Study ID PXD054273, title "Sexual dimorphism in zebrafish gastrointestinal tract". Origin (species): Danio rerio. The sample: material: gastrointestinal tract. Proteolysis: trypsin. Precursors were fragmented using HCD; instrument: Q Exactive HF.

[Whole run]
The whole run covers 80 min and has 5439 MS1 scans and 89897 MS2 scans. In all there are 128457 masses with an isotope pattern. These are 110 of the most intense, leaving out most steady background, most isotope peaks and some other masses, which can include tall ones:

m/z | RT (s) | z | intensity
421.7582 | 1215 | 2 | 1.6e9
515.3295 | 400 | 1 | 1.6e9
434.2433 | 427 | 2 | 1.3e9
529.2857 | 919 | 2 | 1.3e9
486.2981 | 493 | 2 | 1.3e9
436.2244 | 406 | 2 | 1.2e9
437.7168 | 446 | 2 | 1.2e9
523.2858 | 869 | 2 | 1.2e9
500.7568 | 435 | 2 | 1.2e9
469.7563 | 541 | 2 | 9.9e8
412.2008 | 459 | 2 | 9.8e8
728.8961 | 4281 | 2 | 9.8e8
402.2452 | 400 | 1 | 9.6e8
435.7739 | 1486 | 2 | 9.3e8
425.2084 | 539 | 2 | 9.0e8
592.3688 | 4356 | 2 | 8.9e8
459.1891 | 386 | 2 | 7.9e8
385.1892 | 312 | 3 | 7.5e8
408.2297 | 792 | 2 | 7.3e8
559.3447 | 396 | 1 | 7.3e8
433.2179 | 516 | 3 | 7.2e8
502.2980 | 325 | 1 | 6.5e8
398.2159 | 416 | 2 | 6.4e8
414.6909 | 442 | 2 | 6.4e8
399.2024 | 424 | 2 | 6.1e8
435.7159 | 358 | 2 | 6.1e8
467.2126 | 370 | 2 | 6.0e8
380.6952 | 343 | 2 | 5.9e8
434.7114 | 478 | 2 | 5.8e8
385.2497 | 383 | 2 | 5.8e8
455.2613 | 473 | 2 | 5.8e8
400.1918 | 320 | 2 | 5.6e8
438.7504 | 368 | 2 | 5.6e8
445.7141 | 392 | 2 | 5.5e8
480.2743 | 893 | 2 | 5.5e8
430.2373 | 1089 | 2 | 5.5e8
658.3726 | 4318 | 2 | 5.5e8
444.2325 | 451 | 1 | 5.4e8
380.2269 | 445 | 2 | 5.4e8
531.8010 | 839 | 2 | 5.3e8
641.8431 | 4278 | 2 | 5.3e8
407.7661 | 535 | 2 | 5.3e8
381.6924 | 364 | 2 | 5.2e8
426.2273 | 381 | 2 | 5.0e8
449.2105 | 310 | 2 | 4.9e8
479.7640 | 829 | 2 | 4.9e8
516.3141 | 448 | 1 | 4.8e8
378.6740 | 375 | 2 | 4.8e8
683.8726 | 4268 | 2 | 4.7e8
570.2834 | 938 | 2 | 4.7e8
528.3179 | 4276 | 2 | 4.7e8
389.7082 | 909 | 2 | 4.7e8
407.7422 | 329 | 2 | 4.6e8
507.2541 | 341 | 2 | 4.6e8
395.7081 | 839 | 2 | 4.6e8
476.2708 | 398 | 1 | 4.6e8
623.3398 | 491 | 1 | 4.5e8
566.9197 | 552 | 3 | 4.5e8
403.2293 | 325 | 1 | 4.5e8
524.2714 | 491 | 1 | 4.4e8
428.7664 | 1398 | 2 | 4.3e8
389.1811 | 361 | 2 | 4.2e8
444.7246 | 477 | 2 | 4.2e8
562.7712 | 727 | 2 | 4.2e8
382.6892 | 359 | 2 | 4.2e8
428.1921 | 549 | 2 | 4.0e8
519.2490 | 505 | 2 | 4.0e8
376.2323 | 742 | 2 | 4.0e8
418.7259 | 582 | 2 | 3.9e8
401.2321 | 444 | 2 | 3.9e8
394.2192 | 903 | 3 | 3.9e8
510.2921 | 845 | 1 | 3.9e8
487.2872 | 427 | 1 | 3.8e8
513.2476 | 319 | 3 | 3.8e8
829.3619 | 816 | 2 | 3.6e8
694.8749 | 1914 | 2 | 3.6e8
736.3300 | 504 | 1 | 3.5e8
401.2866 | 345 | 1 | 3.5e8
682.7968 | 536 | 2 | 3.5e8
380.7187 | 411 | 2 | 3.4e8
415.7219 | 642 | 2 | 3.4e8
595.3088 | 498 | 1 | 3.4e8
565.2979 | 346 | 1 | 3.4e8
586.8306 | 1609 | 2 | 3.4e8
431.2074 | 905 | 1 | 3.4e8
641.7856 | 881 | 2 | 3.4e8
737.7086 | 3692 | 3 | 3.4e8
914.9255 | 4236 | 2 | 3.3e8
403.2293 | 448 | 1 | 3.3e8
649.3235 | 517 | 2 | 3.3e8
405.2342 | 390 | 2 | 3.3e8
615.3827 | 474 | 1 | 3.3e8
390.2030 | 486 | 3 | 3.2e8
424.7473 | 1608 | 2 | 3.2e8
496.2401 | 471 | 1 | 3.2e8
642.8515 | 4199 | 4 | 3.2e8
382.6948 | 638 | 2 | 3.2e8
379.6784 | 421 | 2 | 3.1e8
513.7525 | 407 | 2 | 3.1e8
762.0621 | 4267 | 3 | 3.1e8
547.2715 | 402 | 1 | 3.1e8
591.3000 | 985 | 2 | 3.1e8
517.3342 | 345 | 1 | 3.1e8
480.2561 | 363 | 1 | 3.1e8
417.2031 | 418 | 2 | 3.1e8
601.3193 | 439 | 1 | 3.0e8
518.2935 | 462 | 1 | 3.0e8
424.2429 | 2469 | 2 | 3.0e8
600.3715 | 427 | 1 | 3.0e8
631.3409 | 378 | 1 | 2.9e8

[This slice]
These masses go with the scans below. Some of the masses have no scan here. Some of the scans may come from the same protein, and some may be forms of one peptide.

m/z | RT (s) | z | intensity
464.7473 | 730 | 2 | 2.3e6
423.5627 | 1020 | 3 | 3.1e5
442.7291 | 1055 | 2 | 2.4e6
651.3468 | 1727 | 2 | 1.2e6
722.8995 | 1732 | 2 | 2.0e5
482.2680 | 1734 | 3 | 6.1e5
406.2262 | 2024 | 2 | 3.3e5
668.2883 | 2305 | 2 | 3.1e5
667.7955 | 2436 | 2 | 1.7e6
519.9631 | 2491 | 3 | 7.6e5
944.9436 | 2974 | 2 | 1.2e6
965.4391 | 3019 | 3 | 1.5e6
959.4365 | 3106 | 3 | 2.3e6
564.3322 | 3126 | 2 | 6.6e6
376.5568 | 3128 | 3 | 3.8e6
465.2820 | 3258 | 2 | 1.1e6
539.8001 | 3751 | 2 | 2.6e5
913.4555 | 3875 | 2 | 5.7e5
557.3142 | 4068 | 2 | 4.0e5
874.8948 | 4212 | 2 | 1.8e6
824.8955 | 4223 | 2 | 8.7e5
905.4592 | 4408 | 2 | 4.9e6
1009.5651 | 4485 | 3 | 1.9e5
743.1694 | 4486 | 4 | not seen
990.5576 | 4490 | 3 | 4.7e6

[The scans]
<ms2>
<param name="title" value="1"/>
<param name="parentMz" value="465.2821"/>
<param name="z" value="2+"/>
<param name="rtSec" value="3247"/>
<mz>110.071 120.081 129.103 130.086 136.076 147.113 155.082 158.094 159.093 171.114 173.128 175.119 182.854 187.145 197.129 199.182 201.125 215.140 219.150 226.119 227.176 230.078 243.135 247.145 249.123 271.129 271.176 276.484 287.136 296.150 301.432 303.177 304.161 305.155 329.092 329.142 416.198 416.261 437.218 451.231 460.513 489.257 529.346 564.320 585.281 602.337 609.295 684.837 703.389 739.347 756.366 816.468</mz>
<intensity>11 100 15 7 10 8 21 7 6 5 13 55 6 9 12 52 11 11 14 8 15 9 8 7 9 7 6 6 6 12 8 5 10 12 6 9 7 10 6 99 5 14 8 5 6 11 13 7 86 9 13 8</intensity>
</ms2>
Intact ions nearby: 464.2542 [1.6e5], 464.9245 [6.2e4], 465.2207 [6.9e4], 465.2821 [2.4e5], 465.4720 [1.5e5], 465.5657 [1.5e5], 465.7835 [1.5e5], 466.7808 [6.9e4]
Labelled peaks:
  175.119 y1 +R
  303.177 y2 +Q
  489.257 y3 +W
  602.337 y4 +L
  703.389 y5 +T
  816.468 y6 +I
  227.176 b2 +LI
  158.094 y1-NH3
  199.182 a2
  159.093 Imm-W
Likeliest peptide: LITLWQR, probability 0.75; else LLTLWQR, probability 0.20
Mass alone cannot separate the I and L versions.

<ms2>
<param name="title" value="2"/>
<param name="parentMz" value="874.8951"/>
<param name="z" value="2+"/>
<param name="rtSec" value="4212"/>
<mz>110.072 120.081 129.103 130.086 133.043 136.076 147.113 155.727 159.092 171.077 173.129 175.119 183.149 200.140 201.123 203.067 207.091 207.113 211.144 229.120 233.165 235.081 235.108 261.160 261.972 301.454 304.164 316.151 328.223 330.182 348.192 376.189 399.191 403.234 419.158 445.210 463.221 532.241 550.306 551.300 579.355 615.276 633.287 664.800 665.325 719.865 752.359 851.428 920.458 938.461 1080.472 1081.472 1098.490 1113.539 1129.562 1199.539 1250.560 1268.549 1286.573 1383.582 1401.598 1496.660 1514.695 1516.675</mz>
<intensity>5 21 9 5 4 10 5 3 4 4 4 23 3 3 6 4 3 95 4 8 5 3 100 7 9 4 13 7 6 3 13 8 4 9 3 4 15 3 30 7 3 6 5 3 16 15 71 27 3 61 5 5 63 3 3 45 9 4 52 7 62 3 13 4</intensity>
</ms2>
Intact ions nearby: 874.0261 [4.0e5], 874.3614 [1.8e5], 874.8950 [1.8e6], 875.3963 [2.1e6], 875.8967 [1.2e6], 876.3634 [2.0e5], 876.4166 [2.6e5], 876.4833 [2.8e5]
Labelled peaks:
  175.119 y1 +R
  304.164 y2 +E
  403.234 y3 +V
  550.306 y4 +F
  665.325 y5 +D
  752.359 y6 +S
  851.428 y7 +V
  938.461 y8 +S
  1098.490 y9 +C[+57.0215]
  1199.539 y10 +T
  1286.573 y11 +S
  1401.598 y12 +D
  1514.695 y13 +L
  235.108 b2 +SF
  348.192 b3 +L
  463.221 b4 +D
  920.458 y8-H2O
  1080.472 y9-H2O
  1081.472 y9-NH3
  1383.582 y12-H2O
  1496.660 y13-H2O
  330.182 b3-H2O
  445.210 b4-H2O
  532.241 b5-H2O
  633.287 b6-H2O
  207.113 a2
  201.123 internal LD-CO
  203.067 internal DS
  229.120 internal LD
  233.165 internal FL-CO
  261.160 internal FL
  316.151 internal LDS
  376.189 internal FLD
  120.081 Imm-F
  133.043 Imm-C(cam)
Likeliest peptide: SFLDSTC[+57.0215]SVSDFVER, probability 0.99

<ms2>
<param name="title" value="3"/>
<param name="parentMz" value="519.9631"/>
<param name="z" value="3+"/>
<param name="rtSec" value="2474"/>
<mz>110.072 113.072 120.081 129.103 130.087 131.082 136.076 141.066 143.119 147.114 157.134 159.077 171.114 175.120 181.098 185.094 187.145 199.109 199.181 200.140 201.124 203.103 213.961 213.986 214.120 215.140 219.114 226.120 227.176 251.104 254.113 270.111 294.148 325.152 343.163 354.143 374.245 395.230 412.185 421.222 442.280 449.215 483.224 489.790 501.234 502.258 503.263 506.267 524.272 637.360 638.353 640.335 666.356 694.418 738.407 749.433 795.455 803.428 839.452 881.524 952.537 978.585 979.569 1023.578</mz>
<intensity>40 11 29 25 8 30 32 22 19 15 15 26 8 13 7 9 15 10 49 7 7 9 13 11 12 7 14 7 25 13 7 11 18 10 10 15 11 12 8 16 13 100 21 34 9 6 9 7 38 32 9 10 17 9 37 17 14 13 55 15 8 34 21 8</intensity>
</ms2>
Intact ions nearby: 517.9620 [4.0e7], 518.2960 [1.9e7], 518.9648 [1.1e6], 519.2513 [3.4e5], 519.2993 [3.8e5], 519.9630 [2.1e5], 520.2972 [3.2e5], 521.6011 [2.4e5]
Labelled peaks:
  175.120 y1 +R
  442.280 y4 +PGI
  881.524 y8
  978.585 y9 +P
  489.790 y9^2
  666.356 y12^2 +TDH
  227.176 b2 +LI
  199.181 a2
  354.143 internal TDH
  110.072 Imm-H
Likeliest peptide: LITDHPPQLTPGIR, probability 0.90

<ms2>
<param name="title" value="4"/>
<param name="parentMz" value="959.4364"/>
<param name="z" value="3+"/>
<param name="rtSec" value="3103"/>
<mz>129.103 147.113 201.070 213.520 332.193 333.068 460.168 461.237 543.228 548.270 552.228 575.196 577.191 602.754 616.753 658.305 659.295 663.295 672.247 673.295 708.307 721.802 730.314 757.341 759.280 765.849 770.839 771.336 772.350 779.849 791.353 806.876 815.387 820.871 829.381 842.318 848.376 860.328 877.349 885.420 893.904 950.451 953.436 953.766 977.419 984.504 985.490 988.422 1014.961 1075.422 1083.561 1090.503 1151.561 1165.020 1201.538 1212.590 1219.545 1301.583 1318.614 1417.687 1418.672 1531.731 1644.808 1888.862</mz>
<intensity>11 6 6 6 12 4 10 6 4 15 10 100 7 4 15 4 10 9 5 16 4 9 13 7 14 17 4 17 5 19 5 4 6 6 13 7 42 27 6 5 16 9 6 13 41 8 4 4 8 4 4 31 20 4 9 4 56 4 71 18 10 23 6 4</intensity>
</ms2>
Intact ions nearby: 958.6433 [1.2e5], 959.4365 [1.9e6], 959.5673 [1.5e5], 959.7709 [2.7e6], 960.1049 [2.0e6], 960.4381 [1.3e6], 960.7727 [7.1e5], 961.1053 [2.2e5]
Labelled peaks:
  147.113 y1 +K
  332.193 y3 +GQ
  461.237 y4 +E
  548.270 y5 +S
  663.295 y6 +D
  791.353 y7 +Q
  848.376 y8 +G
  977.419 y9 +E
  1090.503 y10 +I
  1219.545 y11 +E
  1318.614 y12 +V
  1417.687 y13 +V
  1531.731 y14 +N
  1644.808 y15 +L
  1151.561 y21^2
  575.196 b5
  672.247 b6 +P
  759.280 b7 +S
  860.328 b8 +T
  988.422 b9 +K
  552.228 b10^2 +D
  616.753 b11^2 +E
  673.295 b12^2 +L
  730.314 b13^2 +N
  779.849 b14^2 +V
  829.381 b15^2 +V
  893.904 b16^2 +E
  950.451 b17^2 +I
  1014.961 b18^2 +E
  1165.020 b21^2 +GQD
  129.103 y1-H2O
  1201.538 y11-H2O
  201.070 b2-H2O
  460.168 b4-H2O
  842.318 b8-H2O
  543.228 b10-H2O^2
  721.802 b13-NH3^2
  770.839 b14-H2O^2
  771.336 b14-NH3^2
  820.871 b15-NH3^2
  953.436 prec-H2O^3
  953.766 prec-NH3^3
  658.305 internal PSTKDE
Likeliest peptide: M[+15.9949]AC[+57.0215]VD[-18.0106]PSTKDELNVVEIEGQDSEGQK, probability 0.40

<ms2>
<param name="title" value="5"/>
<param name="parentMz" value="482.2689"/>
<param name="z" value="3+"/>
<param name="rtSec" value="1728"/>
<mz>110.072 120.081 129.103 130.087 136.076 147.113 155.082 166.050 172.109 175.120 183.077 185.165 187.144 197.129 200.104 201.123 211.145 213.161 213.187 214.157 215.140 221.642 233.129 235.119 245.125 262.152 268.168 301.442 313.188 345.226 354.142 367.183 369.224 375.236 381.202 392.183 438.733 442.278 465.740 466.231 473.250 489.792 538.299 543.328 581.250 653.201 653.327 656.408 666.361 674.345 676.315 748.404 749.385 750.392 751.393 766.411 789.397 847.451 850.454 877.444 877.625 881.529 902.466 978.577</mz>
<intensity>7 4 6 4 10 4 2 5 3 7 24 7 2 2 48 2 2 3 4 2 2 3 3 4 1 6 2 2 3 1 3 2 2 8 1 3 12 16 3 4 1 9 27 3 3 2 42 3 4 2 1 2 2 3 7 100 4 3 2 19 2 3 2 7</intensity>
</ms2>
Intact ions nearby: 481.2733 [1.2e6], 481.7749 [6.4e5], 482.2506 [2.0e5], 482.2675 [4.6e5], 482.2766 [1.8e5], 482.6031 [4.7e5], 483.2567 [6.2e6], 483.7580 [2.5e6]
Relative to scan 3, the neutral mass is about 113.08 Da lighter. Recurring here: scan 3's y1, y4, y8, y9, y9^2 and y12^2.
Labelled peaks:
  175.120 y1 +R
  345.226 y3 +GI
  442.278 y4 +P
  221.642 y4^2
  543.328 y5 +T
  656.408 y6 +L
  881.529 y8 +PQ
  978.577 y9 +P
  489.792 y9^2
  666.361 y12^2 +TDH
  215.140 b2 +IT
  789.397 b7
  902.466 b8 +L
  197.129 b2-H2O
  187.144 a2
  110.072 Imm-H
Likeliest peptide: ITDHPPQLTPGIR, probability 0.99

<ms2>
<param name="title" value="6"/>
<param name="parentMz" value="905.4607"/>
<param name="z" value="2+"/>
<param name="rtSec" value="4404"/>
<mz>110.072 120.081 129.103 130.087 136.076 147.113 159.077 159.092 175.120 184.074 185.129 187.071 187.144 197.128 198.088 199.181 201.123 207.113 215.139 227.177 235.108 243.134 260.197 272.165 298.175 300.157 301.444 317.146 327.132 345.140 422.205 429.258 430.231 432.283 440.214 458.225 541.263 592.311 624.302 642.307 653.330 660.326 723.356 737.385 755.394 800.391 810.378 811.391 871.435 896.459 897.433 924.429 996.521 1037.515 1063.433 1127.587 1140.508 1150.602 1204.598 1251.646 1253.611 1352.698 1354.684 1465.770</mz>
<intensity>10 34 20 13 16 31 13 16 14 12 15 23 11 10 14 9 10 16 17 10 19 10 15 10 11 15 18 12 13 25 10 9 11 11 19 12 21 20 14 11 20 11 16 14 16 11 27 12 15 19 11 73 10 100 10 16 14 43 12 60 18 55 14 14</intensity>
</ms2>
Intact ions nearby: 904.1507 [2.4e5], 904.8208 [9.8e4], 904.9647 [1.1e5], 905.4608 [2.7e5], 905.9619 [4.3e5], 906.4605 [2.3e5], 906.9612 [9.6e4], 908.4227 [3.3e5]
Labelled peaks:
  147.113 y1 +K
  260.197 y2 +I
  432.283 y4 +TA
  592.311 y5 +C[+57.0215]
  723.356 y6 +M
  810.378 y7 +S
  924.429 y8 +N
  1037.515 y9 +L
  1150.602 y10 +L
  1251.646 y11 +T
  1352.698 y12 +T
  1465.770 y13 +L
  159.077 b2 +GT
  345.140 b4 +GE
  458.225 b5 +L
  660.326 b7 +TT
  129.103 y1-H2O
  130.087 y1-NH3
  198.088 b3-H2O
  327.132 b4-H2O
  440.214 b5-H2O
  541.263 b6-H2O
  642.307 b7-H2O
  755.394 b8-H2O
  317.146 a4
  430.231 a5
  896.459 prec-H2O^2
  185.129 internal AI
  187.071 internal GE
  187.144 internal LT-CO
  197.128 internal LT-H2O
  199.181 internal LL-CO
  215.139 internal LT
  227.177 internal LL
  243.134 internal EL
  300.157 internal GEL
Likeliest peptide: GTGELTTLLNSMC[+57.0215]TAIK, probability 0.99

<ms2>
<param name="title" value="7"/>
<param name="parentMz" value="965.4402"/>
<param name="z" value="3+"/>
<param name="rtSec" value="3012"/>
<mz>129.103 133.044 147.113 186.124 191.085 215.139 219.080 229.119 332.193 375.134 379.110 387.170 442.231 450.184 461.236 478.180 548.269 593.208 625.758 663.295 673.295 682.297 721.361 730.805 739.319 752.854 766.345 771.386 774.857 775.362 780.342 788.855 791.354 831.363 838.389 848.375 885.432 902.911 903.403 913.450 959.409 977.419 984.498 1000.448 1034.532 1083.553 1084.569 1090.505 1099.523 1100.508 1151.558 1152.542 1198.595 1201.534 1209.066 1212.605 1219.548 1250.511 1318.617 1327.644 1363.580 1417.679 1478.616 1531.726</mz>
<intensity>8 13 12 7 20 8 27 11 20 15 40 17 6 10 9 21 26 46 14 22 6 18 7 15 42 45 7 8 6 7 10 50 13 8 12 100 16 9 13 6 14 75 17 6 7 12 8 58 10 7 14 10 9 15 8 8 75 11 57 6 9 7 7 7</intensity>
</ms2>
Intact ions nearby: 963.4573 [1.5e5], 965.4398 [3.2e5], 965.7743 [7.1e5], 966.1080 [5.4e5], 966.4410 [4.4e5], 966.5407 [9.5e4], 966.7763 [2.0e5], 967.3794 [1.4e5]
Labelled peaks:
  147.113 y1 +K
  332.193 y3 +GQ
  461.236 y4 +E
  548.269 y5 +S
  663.295 y6 +D
  791.354 y7 +Q
  848.375 y8 +G
  977.419 y9 +E
  1090.505 y10 +I
  1219.548 y11 +E
  1318.617 y12 +V
  1417.679 y13 +V
  1531.726 y14 +N
  1151.558 y21^2
  1209.066 y22^2 +D
  219.080 b2 +M[+15.9949]A
  379.110 b3 +C[+57.0215]
  478.180 b4 +V
  593.208 b5 +D
  1250.511 b11
  625.758 b11^2
  1363.580 b12 +L
  682.297 b12^2
  739.319 b13^2 +N
  788.855 b14^2 +V
  838.389 b15^2 +V
  902.911 b16^2 +E
  129.103 y1-H2O
  959.409 y9-H2O
  1201.534 y11-H2O
  673.295 b12-H2O^2
  730.805 b13-NH3^2
  780.342 b14-NH3^2
  191.085 a2
  450.184 a4
  229.119 internal VE
  375.134 internal C[+57.0215]VD
  442.231 internal NVVE
  133.044 Imm-C(cam)
Likeliest peptide: M[+15.9949]AC[+57.0215]VDPSTKDELNVVEIEGQDSEGQK, probability 0.99

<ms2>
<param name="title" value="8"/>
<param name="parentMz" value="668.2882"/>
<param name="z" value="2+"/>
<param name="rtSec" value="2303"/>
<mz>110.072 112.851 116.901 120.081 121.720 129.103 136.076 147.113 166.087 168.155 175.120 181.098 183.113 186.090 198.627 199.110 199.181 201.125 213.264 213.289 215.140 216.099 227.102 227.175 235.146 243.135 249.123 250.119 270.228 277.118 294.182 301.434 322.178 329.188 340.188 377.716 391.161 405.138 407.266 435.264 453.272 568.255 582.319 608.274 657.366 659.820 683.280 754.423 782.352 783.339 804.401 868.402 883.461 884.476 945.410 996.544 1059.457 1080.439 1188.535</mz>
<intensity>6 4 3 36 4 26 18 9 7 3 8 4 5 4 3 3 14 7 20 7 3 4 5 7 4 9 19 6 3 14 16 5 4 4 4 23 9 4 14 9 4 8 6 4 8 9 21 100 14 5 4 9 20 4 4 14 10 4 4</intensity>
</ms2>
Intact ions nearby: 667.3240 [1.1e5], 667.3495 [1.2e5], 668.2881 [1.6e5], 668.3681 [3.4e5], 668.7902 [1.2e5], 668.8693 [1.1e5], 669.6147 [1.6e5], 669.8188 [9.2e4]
Labelled peaks:
  147.113 y1 +K
  294.182 y2 +F
  568.255 y4 +NC[+57.0215]
  683.280 y5 +N[+0.9840]
  782.352 y6 +V
  945.410 y7 +Y
  1059.457 y8 +N
  277.118 b2 +FE
  391.161 b3 +N
  129.103 y1-H2O
  249.123 a2
  120.081 Imm-F
  136.076 Imm-Y
Likeliest peptide: FENYVN[+0.9840]NC[+57.0215]FK, probability 0.98

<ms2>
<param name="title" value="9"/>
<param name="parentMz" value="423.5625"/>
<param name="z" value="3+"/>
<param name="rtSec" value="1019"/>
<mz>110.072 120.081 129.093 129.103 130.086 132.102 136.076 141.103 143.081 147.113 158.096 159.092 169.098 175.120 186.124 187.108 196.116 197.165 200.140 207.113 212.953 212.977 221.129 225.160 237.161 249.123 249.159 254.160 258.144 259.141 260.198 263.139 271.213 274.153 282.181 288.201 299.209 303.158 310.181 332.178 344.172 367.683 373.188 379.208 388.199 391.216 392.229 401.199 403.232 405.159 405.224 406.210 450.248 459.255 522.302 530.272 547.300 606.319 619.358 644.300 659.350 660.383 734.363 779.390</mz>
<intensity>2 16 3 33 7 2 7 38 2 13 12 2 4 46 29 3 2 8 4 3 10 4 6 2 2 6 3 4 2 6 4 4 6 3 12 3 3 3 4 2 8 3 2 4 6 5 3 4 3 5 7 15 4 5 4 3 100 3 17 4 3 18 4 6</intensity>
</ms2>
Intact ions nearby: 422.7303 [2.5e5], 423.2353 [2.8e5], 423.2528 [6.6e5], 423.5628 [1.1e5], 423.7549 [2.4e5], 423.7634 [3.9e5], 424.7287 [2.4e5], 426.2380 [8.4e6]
Labelled peaks:
  147.113 y1 +K
  779.390 y6
  254.160 b2 +RP
  391.216 b3 +H
  196.116 b3^2
  303.158 b5^2 +VD
  734.363 b6 +E
  367.683 b6^2
  129.103 y1-H2O
  130.086 y1-NH3
  258.144 y2-NH3
  187.108 b3-H2O^2
  110.072 Imm-H
  120.081 Imm-F
Likeliest peptide: RPHVDEFLQK, probability 0.60

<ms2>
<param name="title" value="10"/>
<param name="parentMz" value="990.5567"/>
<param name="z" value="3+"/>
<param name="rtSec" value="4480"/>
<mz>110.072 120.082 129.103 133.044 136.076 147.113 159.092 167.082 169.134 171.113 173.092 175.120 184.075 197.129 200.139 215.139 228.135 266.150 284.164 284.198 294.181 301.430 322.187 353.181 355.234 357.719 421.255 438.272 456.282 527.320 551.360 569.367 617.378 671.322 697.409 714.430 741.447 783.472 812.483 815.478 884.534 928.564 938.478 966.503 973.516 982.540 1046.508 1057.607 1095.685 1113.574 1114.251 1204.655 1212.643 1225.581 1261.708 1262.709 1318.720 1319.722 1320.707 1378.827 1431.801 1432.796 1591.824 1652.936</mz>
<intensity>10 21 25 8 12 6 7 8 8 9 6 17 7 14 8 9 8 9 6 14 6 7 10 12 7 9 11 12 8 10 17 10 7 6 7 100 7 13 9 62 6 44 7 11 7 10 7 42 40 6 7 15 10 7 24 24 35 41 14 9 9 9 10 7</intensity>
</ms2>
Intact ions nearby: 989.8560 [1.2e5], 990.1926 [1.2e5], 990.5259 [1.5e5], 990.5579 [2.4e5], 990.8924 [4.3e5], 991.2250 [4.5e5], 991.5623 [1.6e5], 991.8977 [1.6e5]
Labelled peaks:
  175.120 y1 +R
  322.187 y2 +F
  421.255 y3 +V
  617.378 y5 +PV
  714.430 y6 +P
  357.719 y6^2
  815.478 y7 +T
  928.564 y8 +I
  1057.607 y9 +E
  1318.720 y12 +GGF
  1431.801 y13 +L
  1591.824 y14 +C[+57.0215]
  171.113 b2 +AV
  284.198 b3 +L
  355.234 b4 +A
  456.282 b5 +T
  569.367 b6 +L
  1095.685 b11
  1378.827 b14 +PSV
  697.409 y6-NH3
  438.272 b5-H2O
  551.360 b6-H2O
  169.134 internal PV-CO
  173.092 internal AT
  197.129 internal PV
  215.139 internal TL
  228.135 internal LGG
  294.181 internal PPV
  120.082 Imm-F
  133.044 Imm-C(cam)
  1319.722 y12 isotope
  1432.796 y13 isotope
Likeliest peptide: AVLATLKPSTLPSVC[+57.0215]LGGFEITPPVVFR, probability 0.99

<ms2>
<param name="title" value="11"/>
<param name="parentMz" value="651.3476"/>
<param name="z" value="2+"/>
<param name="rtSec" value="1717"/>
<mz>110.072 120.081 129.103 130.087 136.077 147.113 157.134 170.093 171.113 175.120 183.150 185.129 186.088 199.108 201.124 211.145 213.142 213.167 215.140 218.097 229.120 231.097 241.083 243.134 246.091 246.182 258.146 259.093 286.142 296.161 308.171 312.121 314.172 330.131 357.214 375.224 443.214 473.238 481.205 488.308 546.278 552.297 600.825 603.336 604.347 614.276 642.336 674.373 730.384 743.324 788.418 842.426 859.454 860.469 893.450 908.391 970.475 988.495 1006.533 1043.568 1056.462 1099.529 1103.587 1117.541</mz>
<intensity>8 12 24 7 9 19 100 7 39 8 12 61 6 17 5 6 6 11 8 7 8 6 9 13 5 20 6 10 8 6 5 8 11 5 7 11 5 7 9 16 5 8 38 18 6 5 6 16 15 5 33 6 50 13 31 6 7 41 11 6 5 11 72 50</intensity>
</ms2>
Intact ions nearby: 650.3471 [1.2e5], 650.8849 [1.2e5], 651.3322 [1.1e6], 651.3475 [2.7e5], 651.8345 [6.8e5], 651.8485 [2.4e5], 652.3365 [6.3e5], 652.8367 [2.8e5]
Labelled peaks:
  175.120 y1 +R
  730.384 y6
  893.450 y7 +Y
  1006.533 y8 +I
  1103.587 y9 +P
  552.297 y9^2
  600.825 y10^2 +P
  199.108 b2 +TP
  296.161 b3 +P
  171.113 a2
  642.336 prec-H2O^2
  136.077 Imm-Y
Likeliest peptide: TPPIYGEQQIR, probability 0.99

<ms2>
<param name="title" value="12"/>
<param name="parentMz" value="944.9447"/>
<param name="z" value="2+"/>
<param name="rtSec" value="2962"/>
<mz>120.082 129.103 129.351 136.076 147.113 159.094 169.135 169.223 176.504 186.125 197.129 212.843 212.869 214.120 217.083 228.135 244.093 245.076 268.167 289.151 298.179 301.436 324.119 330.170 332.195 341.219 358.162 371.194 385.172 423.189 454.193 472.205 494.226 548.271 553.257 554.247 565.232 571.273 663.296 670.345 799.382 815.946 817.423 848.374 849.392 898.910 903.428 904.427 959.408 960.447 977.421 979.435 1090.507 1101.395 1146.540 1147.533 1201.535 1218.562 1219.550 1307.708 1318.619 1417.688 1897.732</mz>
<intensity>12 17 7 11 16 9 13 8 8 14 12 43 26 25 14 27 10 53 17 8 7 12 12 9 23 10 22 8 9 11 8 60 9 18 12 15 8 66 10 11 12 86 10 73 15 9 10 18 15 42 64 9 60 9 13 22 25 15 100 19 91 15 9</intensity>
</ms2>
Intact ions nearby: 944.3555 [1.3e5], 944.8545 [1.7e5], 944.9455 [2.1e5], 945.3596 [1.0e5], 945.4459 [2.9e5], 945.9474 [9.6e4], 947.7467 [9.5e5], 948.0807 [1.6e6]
Against scan 7, this peptide measures about 1005.42 Da lighter. Shared peaks include that scan's y5, y6, y8, y9, y10, y11, y12 and y13. Moved by the same mass: that scan's b12 to 358.162 (b3 here).
Labelled peaks:
  147.113 y1 +K
  332.195 y3 +GQ
  548.271 y5 +SE
  663.296 y6 +D
  848.374 y8 +GQ
  977.421 y9 +E
  1090.507 y10 +I
  1219.550 y11 +E
  1318.619 y12 +V
  1417.688 y13 +V
  245.076 b2 +DE
  358.162 b3 +L
  472.205 b4 +N
  571.273 b5 +V
  670.345 b6 +V
  799.382 b7 +E
  129.103 y1-H2O
  959.408 y9-H2O
  1201.535 y11-H2O
  454.193 b4-H2O
  553.257 b5-H2O
  554.247 b5-NH3
  217.083 a2
  330.170 a3
  186.125 internal NV-CO
  214.120 internal NV
  228.135 internal LN
  244.093 internal QD
Likeliest peptide: DELNVVEIEGQDSEGQK, probability 0.99

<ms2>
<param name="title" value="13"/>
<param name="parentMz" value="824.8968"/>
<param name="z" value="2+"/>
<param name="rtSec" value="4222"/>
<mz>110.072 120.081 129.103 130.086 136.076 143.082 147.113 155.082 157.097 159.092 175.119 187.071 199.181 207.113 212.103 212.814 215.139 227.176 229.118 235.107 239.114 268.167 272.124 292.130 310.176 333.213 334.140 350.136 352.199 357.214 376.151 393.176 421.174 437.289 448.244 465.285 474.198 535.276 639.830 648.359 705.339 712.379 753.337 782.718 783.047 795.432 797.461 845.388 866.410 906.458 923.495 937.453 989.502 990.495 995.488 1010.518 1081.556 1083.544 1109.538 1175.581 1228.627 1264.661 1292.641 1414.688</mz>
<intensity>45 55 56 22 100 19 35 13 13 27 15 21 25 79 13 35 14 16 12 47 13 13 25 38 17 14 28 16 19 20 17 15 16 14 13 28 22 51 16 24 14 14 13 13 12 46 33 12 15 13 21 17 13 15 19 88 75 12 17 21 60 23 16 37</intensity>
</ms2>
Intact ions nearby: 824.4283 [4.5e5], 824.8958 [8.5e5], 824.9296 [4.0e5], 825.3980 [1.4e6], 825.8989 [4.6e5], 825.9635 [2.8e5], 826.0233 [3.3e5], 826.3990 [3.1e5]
Labelled peaks:
  147.113 y1 +K
  333.213 y3 +SV
  448.244 y4 +D
  535.276 y5 +S
  648.359 y6 +I
  795.432 y7 +F
  923.495 y8 +Q
  1010.518 y9 +S
  1081.556 y10 +A
  1228.627 y11 +F
  1414.688 y13 +GE
  235.107 b2 +AY
  292.130 b3 +G
  421.174 b4 +E
  129.103 y1-H2O
  130.086 y1-NH3
  906.458 y8-NH3
  207.113 a2
  393.176 a4
  187.071 internal GE
  334.140 internal GEF
  350.136 internal YGE
  120.081 Imm-F
  136.076 Imm-Y
Likeliest peptide: AYGEFASQFISDSVK, probability 0.99

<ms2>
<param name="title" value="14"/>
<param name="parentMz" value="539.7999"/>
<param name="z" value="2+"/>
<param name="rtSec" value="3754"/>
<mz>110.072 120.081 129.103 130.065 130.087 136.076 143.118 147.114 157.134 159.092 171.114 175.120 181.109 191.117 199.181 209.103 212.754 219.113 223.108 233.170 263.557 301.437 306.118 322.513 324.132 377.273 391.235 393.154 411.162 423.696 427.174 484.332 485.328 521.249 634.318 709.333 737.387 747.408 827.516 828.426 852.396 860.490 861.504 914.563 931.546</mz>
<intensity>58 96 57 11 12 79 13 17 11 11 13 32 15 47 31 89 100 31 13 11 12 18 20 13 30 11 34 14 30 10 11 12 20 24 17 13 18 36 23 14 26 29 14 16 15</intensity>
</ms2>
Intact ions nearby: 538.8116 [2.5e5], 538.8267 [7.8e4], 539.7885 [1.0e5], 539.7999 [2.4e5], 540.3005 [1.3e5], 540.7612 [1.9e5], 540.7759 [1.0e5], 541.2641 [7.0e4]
Labelled peaks:
  147.114 y1 +K
  391.235 y3 +PF
  634.318 y5 +NE
  747.408 y6 +L
  860.490 y7 +I
  219.113 b2 +FA
  129.103 y1-H2O
  130.087 y1-NH3
  191.117 a2
  120.081 Imm-F
Likeliest peptide: FAILNEPFK, probability 0.45; else FAIINEPFK, probability 0.45
Mass alone cannot separate the I and L versions.

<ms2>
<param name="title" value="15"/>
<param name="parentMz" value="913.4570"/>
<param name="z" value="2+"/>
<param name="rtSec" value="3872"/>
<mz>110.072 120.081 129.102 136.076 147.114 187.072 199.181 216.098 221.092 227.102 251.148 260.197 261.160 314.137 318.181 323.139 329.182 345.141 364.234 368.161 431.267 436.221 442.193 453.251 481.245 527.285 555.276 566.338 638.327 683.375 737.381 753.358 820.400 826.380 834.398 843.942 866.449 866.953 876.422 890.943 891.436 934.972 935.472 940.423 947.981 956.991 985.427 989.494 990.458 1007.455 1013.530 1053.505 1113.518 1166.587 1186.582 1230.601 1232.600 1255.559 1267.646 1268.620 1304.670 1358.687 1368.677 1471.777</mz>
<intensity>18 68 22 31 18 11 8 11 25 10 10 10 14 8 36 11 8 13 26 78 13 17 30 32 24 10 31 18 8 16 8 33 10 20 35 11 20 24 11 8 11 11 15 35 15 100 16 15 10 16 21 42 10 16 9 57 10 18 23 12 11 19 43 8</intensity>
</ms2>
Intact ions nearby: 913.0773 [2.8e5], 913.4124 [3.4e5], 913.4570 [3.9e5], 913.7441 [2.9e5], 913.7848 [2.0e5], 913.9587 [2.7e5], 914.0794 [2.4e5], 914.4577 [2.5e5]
Relative to scan 6, the neutral mass is about 15.99 Da heavier. Shared peaks include scan 6's b4, y1 and y2. Shifted by that mass: that scan's y7 to 826.380, y8 to 940.423, y9 to 1053.505, y10 to 1166.587, y11 to 1267.646.
Labelled peaks:
  147.114 y1 +K
  260.197 y2 +I
  826.380 y7
  940.423 y8 +N
  1053.505 y9 +L
  1166.587 y10 +L
  1267.646 y11 +T
  1368.677 y12 +T
  216.098 b3 +GTG
  345.141 b4 +E
  129.102 y1-H2O
  876.422 y16-NH3^2
Likeliest peptide: GTGELTTLLNSM[+15.9949]C[+57.0215]TAIK, probability 0.99

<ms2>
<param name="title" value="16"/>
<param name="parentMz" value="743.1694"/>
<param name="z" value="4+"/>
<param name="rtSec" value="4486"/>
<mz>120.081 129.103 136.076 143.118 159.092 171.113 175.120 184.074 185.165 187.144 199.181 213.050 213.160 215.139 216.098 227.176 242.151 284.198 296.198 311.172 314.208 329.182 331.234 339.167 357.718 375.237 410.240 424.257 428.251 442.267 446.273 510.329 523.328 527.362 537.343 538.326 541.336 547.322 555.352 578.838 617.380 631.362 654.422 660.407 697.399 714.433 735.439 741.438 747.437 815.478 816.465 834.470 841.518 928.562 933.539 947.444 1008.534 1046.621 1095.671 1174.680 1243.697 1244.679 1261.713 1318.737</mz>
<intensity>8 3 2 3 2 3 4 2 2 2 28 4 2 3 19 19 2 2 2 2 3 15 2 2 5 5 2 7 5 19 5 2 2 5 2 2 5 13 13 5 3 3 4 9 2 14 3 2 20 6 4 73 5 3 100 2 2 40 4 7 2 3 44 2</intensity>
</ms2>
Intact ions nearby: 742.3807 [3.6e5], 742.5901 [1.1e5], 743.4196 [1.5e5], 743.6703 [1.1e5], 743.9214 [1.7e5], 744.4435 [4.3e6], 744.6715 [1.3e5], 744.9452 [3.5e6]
Same neutral mass as scan 10, at another charge and at about the same time. The peaks in common include scan 10's b11, y1, y5, y6, y6^2, y7, y8 and y12.
Labelled peaks:
  175.120 y1 +R
  617.380 y5
  714.433 y6 +P
  357.718 y6^2
  815.478 y7 +T
  928.562 y8 +I
  1261.713 y11 +GFE
  631.362 y11^2
  1318.737 y12 +G
  171.113 b2 +AV
  284.198 b3 +L
  1095.671 b11
  697.399 y6-NH3
  1243.697 y11-H2O
  1244.679 y11-NH3
  143.118 a2
  120.081 Imm-F
Likeliest peptide: AVLATLKPSTLPSVC[+57.0215]LGGFEITPPVVFR, probability 0.90

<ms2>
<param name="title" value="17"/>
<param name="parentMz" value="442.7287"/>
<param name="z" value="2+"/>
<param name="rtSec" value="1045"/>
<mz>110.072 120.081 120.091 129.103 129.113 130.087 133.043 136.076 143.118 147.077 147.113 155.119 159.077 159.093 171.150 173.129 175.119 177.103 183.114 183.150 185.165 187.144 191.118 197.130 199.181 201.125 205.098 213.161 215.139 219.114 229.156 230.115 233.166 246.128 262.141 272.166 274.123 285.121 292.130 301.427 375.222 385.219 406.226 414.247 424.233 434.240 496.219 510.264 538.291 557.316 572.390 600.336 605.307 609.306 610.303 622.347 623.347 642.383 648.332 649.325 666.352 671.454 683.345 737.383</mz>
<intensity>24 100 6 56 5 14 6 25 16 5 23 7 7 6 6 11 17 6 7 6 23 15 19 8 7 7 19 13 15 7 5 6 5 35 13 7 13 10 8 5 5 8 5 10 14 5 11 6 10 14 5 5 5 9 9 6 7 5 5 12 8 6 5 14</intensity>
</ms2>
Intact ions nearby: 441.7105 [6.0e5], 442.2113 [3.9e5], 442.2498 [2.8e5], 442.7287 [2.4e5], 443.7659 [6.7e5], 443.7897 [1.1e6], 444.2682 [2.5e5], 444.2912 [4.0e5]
Labelled peaks:
  147.113 y1 +K
  262.141 y2 +D
  375.222 y3 +I
  538.291 y4 +Y
  666.352 y5 +Q
  737.383 y6 +A
  219.114 b2 +FA
  129.103 y1-H2O
  130.087 y1-NH3
  648.332 y5-H2O
  649.325 y5-NH3
  605.307 b5-H2O
  191.118 a2
  120.081 Imm-F
  136.076 Imm-Y
Likeliest peptide: FAQYIDK, probability 0.95

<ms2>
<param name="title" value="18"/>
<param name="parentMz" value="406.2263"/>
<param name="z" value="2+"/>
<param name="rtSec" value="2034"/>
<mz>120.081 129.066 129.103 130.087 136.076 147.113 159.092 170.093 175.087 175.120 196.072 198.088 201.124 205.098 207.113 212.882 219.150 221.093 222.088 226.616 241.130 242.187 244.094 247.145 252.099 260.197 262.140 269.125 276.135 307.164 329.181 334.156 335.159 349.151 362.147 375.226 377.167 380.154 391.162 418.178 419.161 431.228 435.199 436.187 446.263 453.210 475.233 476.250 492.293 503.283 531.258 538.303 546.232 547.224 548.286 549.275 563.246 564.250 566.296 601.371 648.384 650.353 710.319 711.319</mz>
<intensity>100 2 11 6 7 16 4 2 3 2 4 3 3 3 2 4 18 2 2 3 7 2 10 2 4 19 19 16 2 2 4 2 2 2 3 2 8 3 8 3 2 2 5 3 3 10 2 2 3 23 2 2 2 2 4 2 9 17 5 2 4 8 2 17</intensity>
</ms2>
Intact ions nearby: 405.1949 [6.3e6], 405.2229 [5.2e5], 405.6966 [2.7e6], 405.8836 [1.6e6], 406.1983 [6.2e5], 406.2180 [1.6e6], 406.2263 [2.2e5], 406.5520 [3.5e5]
Labelled peaks:
  175.120 y1 +R
  492.293 y4 +FAV
  648.384 y6 +GV
  221.093 b2 +YG
  120.081 Imm-F
  136.076 Imm-Y
Likeliest peptide: YGVFAVR, probability 0.35

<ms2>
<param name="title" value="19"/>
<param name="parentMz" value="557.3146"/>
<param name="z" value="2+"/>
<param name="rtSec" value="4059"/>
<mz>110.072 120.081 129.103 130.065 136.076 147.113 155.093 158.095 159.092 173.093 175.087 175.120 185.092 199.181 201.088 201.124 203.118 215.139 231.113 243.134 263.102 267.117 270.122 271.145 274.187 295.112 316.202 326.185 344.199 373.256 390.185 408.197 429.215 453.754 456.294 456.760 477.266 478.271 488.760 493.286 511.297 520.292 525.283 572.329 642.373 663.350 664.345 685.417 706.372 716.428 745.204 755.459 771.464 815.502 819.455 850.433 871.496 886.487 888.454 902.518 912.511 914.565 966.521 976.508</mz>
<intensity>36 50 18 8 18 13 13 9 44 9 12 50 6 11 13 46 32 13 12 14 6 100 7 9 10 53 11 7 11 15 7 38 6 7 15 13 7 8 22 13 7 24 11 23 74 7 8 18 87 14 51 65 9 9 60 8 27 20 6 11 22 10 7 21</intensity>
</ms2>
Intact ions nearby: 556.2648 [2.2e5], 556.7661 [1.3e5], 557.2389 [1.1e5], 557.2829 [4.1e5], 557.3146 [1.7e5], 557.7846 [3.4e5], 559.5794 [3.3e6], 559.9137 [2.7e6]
Labelled peaks:
  175.120 y1 +R
  572.329 y4 +FIH
  685.417 y5 +L
  871.496 y6 +W
  243.134 b2 +IE
  429.215 b3 +W
  158.095 y1-NH3
  215.139 a2
  110.072 Imm-H
  120.081 Imm-F
  159.092 Imm-W
Likeliest peptide: IEWLFIHR, probability 0.50
Another precursor seems to contribute: M[+15.9949]FLWM[+15.9949]VVR/2 at m/z 557.28, with y2 274.187, b2 295.112, y3 373.256, b3 408.197, y4 520.292, y5 706.372, y6 819.455, y7 966.521

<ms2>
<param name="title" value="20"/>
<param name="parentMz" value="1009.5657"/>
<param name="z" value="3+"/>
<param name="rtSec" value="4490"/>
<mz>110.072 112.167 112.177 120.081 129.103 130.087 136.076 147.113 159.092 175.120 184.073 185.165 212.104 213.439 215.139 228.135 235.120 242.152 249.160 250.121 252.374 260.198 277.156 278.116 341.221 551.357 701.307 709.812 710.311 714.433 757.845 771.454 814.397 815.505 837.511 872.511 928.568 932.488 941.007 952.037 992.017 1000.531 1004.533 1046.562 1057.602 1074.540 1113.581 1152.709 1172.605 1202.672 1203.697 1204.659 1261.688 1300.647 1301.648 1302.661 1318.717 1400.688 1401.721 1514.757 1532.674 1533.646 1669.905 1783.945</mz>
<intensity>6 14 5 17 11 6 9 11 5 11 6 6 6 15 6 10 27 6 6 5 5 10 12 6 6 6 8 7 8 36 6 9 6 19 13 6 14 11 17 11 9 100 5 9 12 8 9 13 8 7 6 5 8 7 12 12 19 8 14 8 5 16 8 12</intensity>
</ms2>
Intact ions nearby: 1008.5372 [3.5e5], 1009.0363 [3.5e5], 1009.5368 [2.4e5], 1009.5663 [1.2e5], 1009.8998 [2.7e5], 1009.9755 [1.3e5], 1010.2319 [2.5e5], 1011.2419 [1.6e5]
Labelled peaks:
  175.120 y1 +R
  714.433 y6
  928.568 y8 +IT
  1057.602 y9 +E
  1204.659 y10 +F
  1261.688 y11 +G
  1318.717 y12 +G
  228.135 b2 +[+57.0215]-AV
  341.221 b3 +L
  1152.709 b11
  120.081 Imm-F
Likeliest peptide: [+57.0215]-AVLATLKPSTLPSVC[+57.0215]LGGFEITPPVVFR, probability 0.35

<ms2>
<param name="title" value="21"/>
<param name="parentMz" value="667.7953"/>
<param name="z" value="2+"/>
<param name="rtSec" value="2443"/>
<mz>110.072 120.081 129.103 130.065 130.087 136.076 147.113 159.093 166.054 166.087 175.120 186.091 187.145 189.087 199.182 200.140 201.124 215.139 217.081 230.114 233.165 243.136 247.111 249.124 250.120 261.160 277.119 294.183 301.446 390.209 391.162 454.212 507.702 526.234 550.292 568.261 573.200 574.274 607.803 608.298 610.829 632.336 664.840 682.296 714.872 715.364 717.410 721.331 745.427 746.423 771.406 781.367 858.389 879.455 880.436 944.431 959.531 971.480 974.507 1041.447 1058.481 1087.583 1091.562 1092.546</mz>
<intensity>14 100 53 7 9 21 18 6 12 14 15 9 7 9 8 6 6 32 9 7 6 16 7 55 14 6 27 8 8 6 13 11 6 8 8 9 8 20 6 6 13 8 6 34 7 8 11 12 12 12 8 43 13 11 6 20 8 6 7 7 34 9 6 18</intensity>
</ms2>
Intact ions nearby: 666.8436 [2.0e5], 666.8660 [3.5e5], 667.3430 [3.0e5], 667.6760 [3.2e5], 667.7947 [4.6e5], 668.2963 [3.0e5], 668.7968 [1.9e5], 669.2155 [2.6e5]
Relative to scan 8, the neutral mass is about 0.99 Da lighter. Shared peaks include scan 8's b2, b3, y1, y2 and y4. Shifted by that mass: scan 8's y5 to 682.296, y6 to 781.367, y7 to 944.431, y8 to 1058.481.
Labelled peaks:
  147.113 y1 +K
  294.183 y2 +F
  454.212 y3 +C[+57.0215]
  568.261 y4 +N
  682.296 y5 +N
  781.367 y6 +V
  944.431 y7 +Y
  1058.481 y8 +N
  277.119 b2 +FE
  391.162 b3 +N
  129.103 y1-H2O
  130.087 y1-NH3
  1041.447 y8-NH3
  249.124 a2
  120.081 Imm-F
  136.076 Imm-Y
Likeliest peptide: FENYVNNC[+57.0215]FK, probability 0.99

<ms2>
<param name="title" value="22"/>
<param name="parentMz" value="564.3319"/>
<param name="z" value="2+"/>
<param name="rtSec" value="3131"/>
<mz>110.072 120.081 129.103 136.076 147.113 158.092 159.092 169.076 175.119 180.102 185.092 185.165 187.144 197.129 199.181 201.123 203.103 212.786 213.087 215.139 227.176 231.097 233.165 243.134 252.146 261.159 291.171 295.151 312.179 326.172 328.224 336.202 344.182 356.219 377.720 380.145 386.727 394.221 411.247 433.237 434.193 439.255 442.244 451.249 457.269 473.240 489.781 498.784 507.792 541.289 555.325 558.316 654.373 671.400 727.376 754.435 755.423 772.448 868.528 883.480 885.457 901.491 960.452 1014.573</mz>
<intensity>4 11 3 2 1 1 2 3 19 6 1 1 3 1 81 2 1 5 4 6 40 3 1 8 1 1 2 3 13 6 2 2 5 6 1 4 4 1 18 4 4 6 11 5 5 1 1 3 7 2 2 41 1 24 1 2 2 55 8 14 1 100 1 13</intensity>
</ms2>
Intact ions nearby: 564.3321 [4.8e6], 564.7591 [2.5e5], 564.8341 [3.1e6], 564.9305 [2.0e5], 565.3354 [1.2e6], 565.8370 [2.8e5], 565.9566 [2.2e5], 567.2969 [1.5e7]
Labelled peaks:
  175.119 y1 +R
  312.179 y2 +H
  411.247 y3 +V
  558.316 y4 +F
  671.400 y5 +L
  336.202 y5^2
  772.448 y6 +T
  386.727 y6^2
  901.491 y7 +E
  451.249 y7^2
  1014.573 y8 +L
  507.792 y8^2
  227.176 b2 +LL
  356.219 b3 +E
  457.269 b4 +T
  158.092 y1-NH3
  295.151 y2-NH3
  394.221 y3-NH3
  541.289 y4-NH3
  654.373 y5-NH3
  754.435 y6-H2O
  755.423 y6-NH3
  377.720 y6-H2O^2
  883.480 y7-H2O
  442.244 y7-H2O^2
  498.784 y8-H2O^2
  439.255 b4-H2O
  199.181 a2
  328.224 a3
  555.325 prec-H2O^2
  187.144 internal TL-CO
  197.129 internal TL-H2O
  203.103 internal ET-CO
  213.087 internal ET-H2O
  215.139 internal TL
  231.097 internal ET
  233.165 internal LF-CO
  243.134 internal LE
  261.159 internal LF
  326.172 internal LET-H2O
  344.182 internal LET
  110.072 Imm-H
  120.081 Imm-F
Likeliest peptide: LLETLFVHR, probability 0.99

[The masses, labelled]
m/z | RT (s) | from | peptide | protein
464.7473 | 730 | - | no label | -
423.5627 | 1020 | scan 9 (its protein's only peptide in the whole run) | RPHVDEFLQK (uncertain) | ctdspla, if the peptide is right (rests on one peptide)
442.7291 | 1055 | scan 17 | FAQYIDK | cul9
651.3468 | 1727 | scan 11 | TPPIYGEQQIR | tecrb
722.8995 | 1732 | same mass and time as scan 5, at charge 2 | ITDHPPQLTPGIR | psph
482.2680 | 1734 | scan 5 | ITDHPPQLTPGIR | psph
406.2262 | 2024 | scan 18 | YGVFAVR (only a guess) | arsa, if the peptide is right
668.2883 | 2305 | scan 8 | FENYVN[+0.9840]NC[+57.0215]FK | npm1a
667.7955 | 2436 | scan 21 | FENYVNNC[+57.0215]FK | npm1a
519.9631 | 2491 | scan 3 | LITDHPPQLTPGIR | psph
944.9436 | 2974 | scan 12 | DELNVVEIEGQDSEGQK | npm1a
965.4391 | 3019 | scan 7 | M[+15.9949]AC[+57.0215]VDPSTKDELNVVEIEGQDSEGQK | npm1a
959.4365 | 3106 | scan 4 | M[+15.9949]AC[+57.0215]VD[-18.0106]PSTKDELNVVEIEGQDSEGQK (only a guess) | npm1a, if the peptide is right
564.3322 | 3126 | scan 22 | LLETLFVHR | tecrb
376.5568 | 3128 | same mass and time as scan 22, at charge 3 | LLETLFVHR | tecrb
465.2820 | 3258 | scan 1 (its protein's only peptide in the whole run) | LITLWQR (I or L uncertain) | cyp2p10 (rests on one peptide)
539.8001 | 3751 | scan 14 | FAILNEPFK (I or L uncertain) | chd4b
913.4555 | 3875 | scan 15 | GTGELTTLLNSM[+15.9949]C[+57.0215]TAIK | fbp1b
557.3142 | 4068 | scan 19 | IEWLFIHR (uncertain) | chd4b, if the peptide is right
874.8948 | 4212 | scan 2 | SFLDSTC[+57.0215]SVSDFVER | cul9
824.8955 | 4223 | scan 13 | AYGEFASQFISDSVK | arsa
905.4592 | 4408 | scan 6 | GTGELTTLLNSMC[+57.0215]TAIK | fbp1b
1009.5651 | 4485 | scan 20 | [+57.0215]-AVLATLKPSTLPSVC[+57.0215]LGGFEITPPVVFR (only a guess) | npm1a, if the peptide is right
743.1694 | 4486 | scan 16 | AVLATLKPSTLPSVC[+57.0215]LGGFEITPPVVFR | npm1a
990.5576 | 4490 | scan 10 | AVLATLKPSTLPSVC[+57.0215]LGGFEITPPVVFR | npm1a

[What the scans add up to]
- Scans 2 and 17: 2 peptides of Cullin-9 isoform X1 (cul9, A0AC58H3W0). These scans cover residues 1545-1559 and 1608-1614 of its 2594 residues.
- Scans 3 and 5: 2 peptides of Phosphoserine phosphatase (psph, Q498V7). These scans cover residues 79-92 of its 226 residues.
- Scans 7, 8, 10, 12, 16 and 21: 4 peptides of Nucleophosmin (npm1a, E7FCU0). These scans cover residues 40-65, 68-95 and 252-261 of its 279 residues. Scans 4 and 20 may belong here too.
- Scans 11 and 22: 2 peptides of Very-long-chain enoyl-CoA reductase (tecrb, A0A8M9QLQ8). These scans cover residues 182-190 and 225-235 of its 348 residues.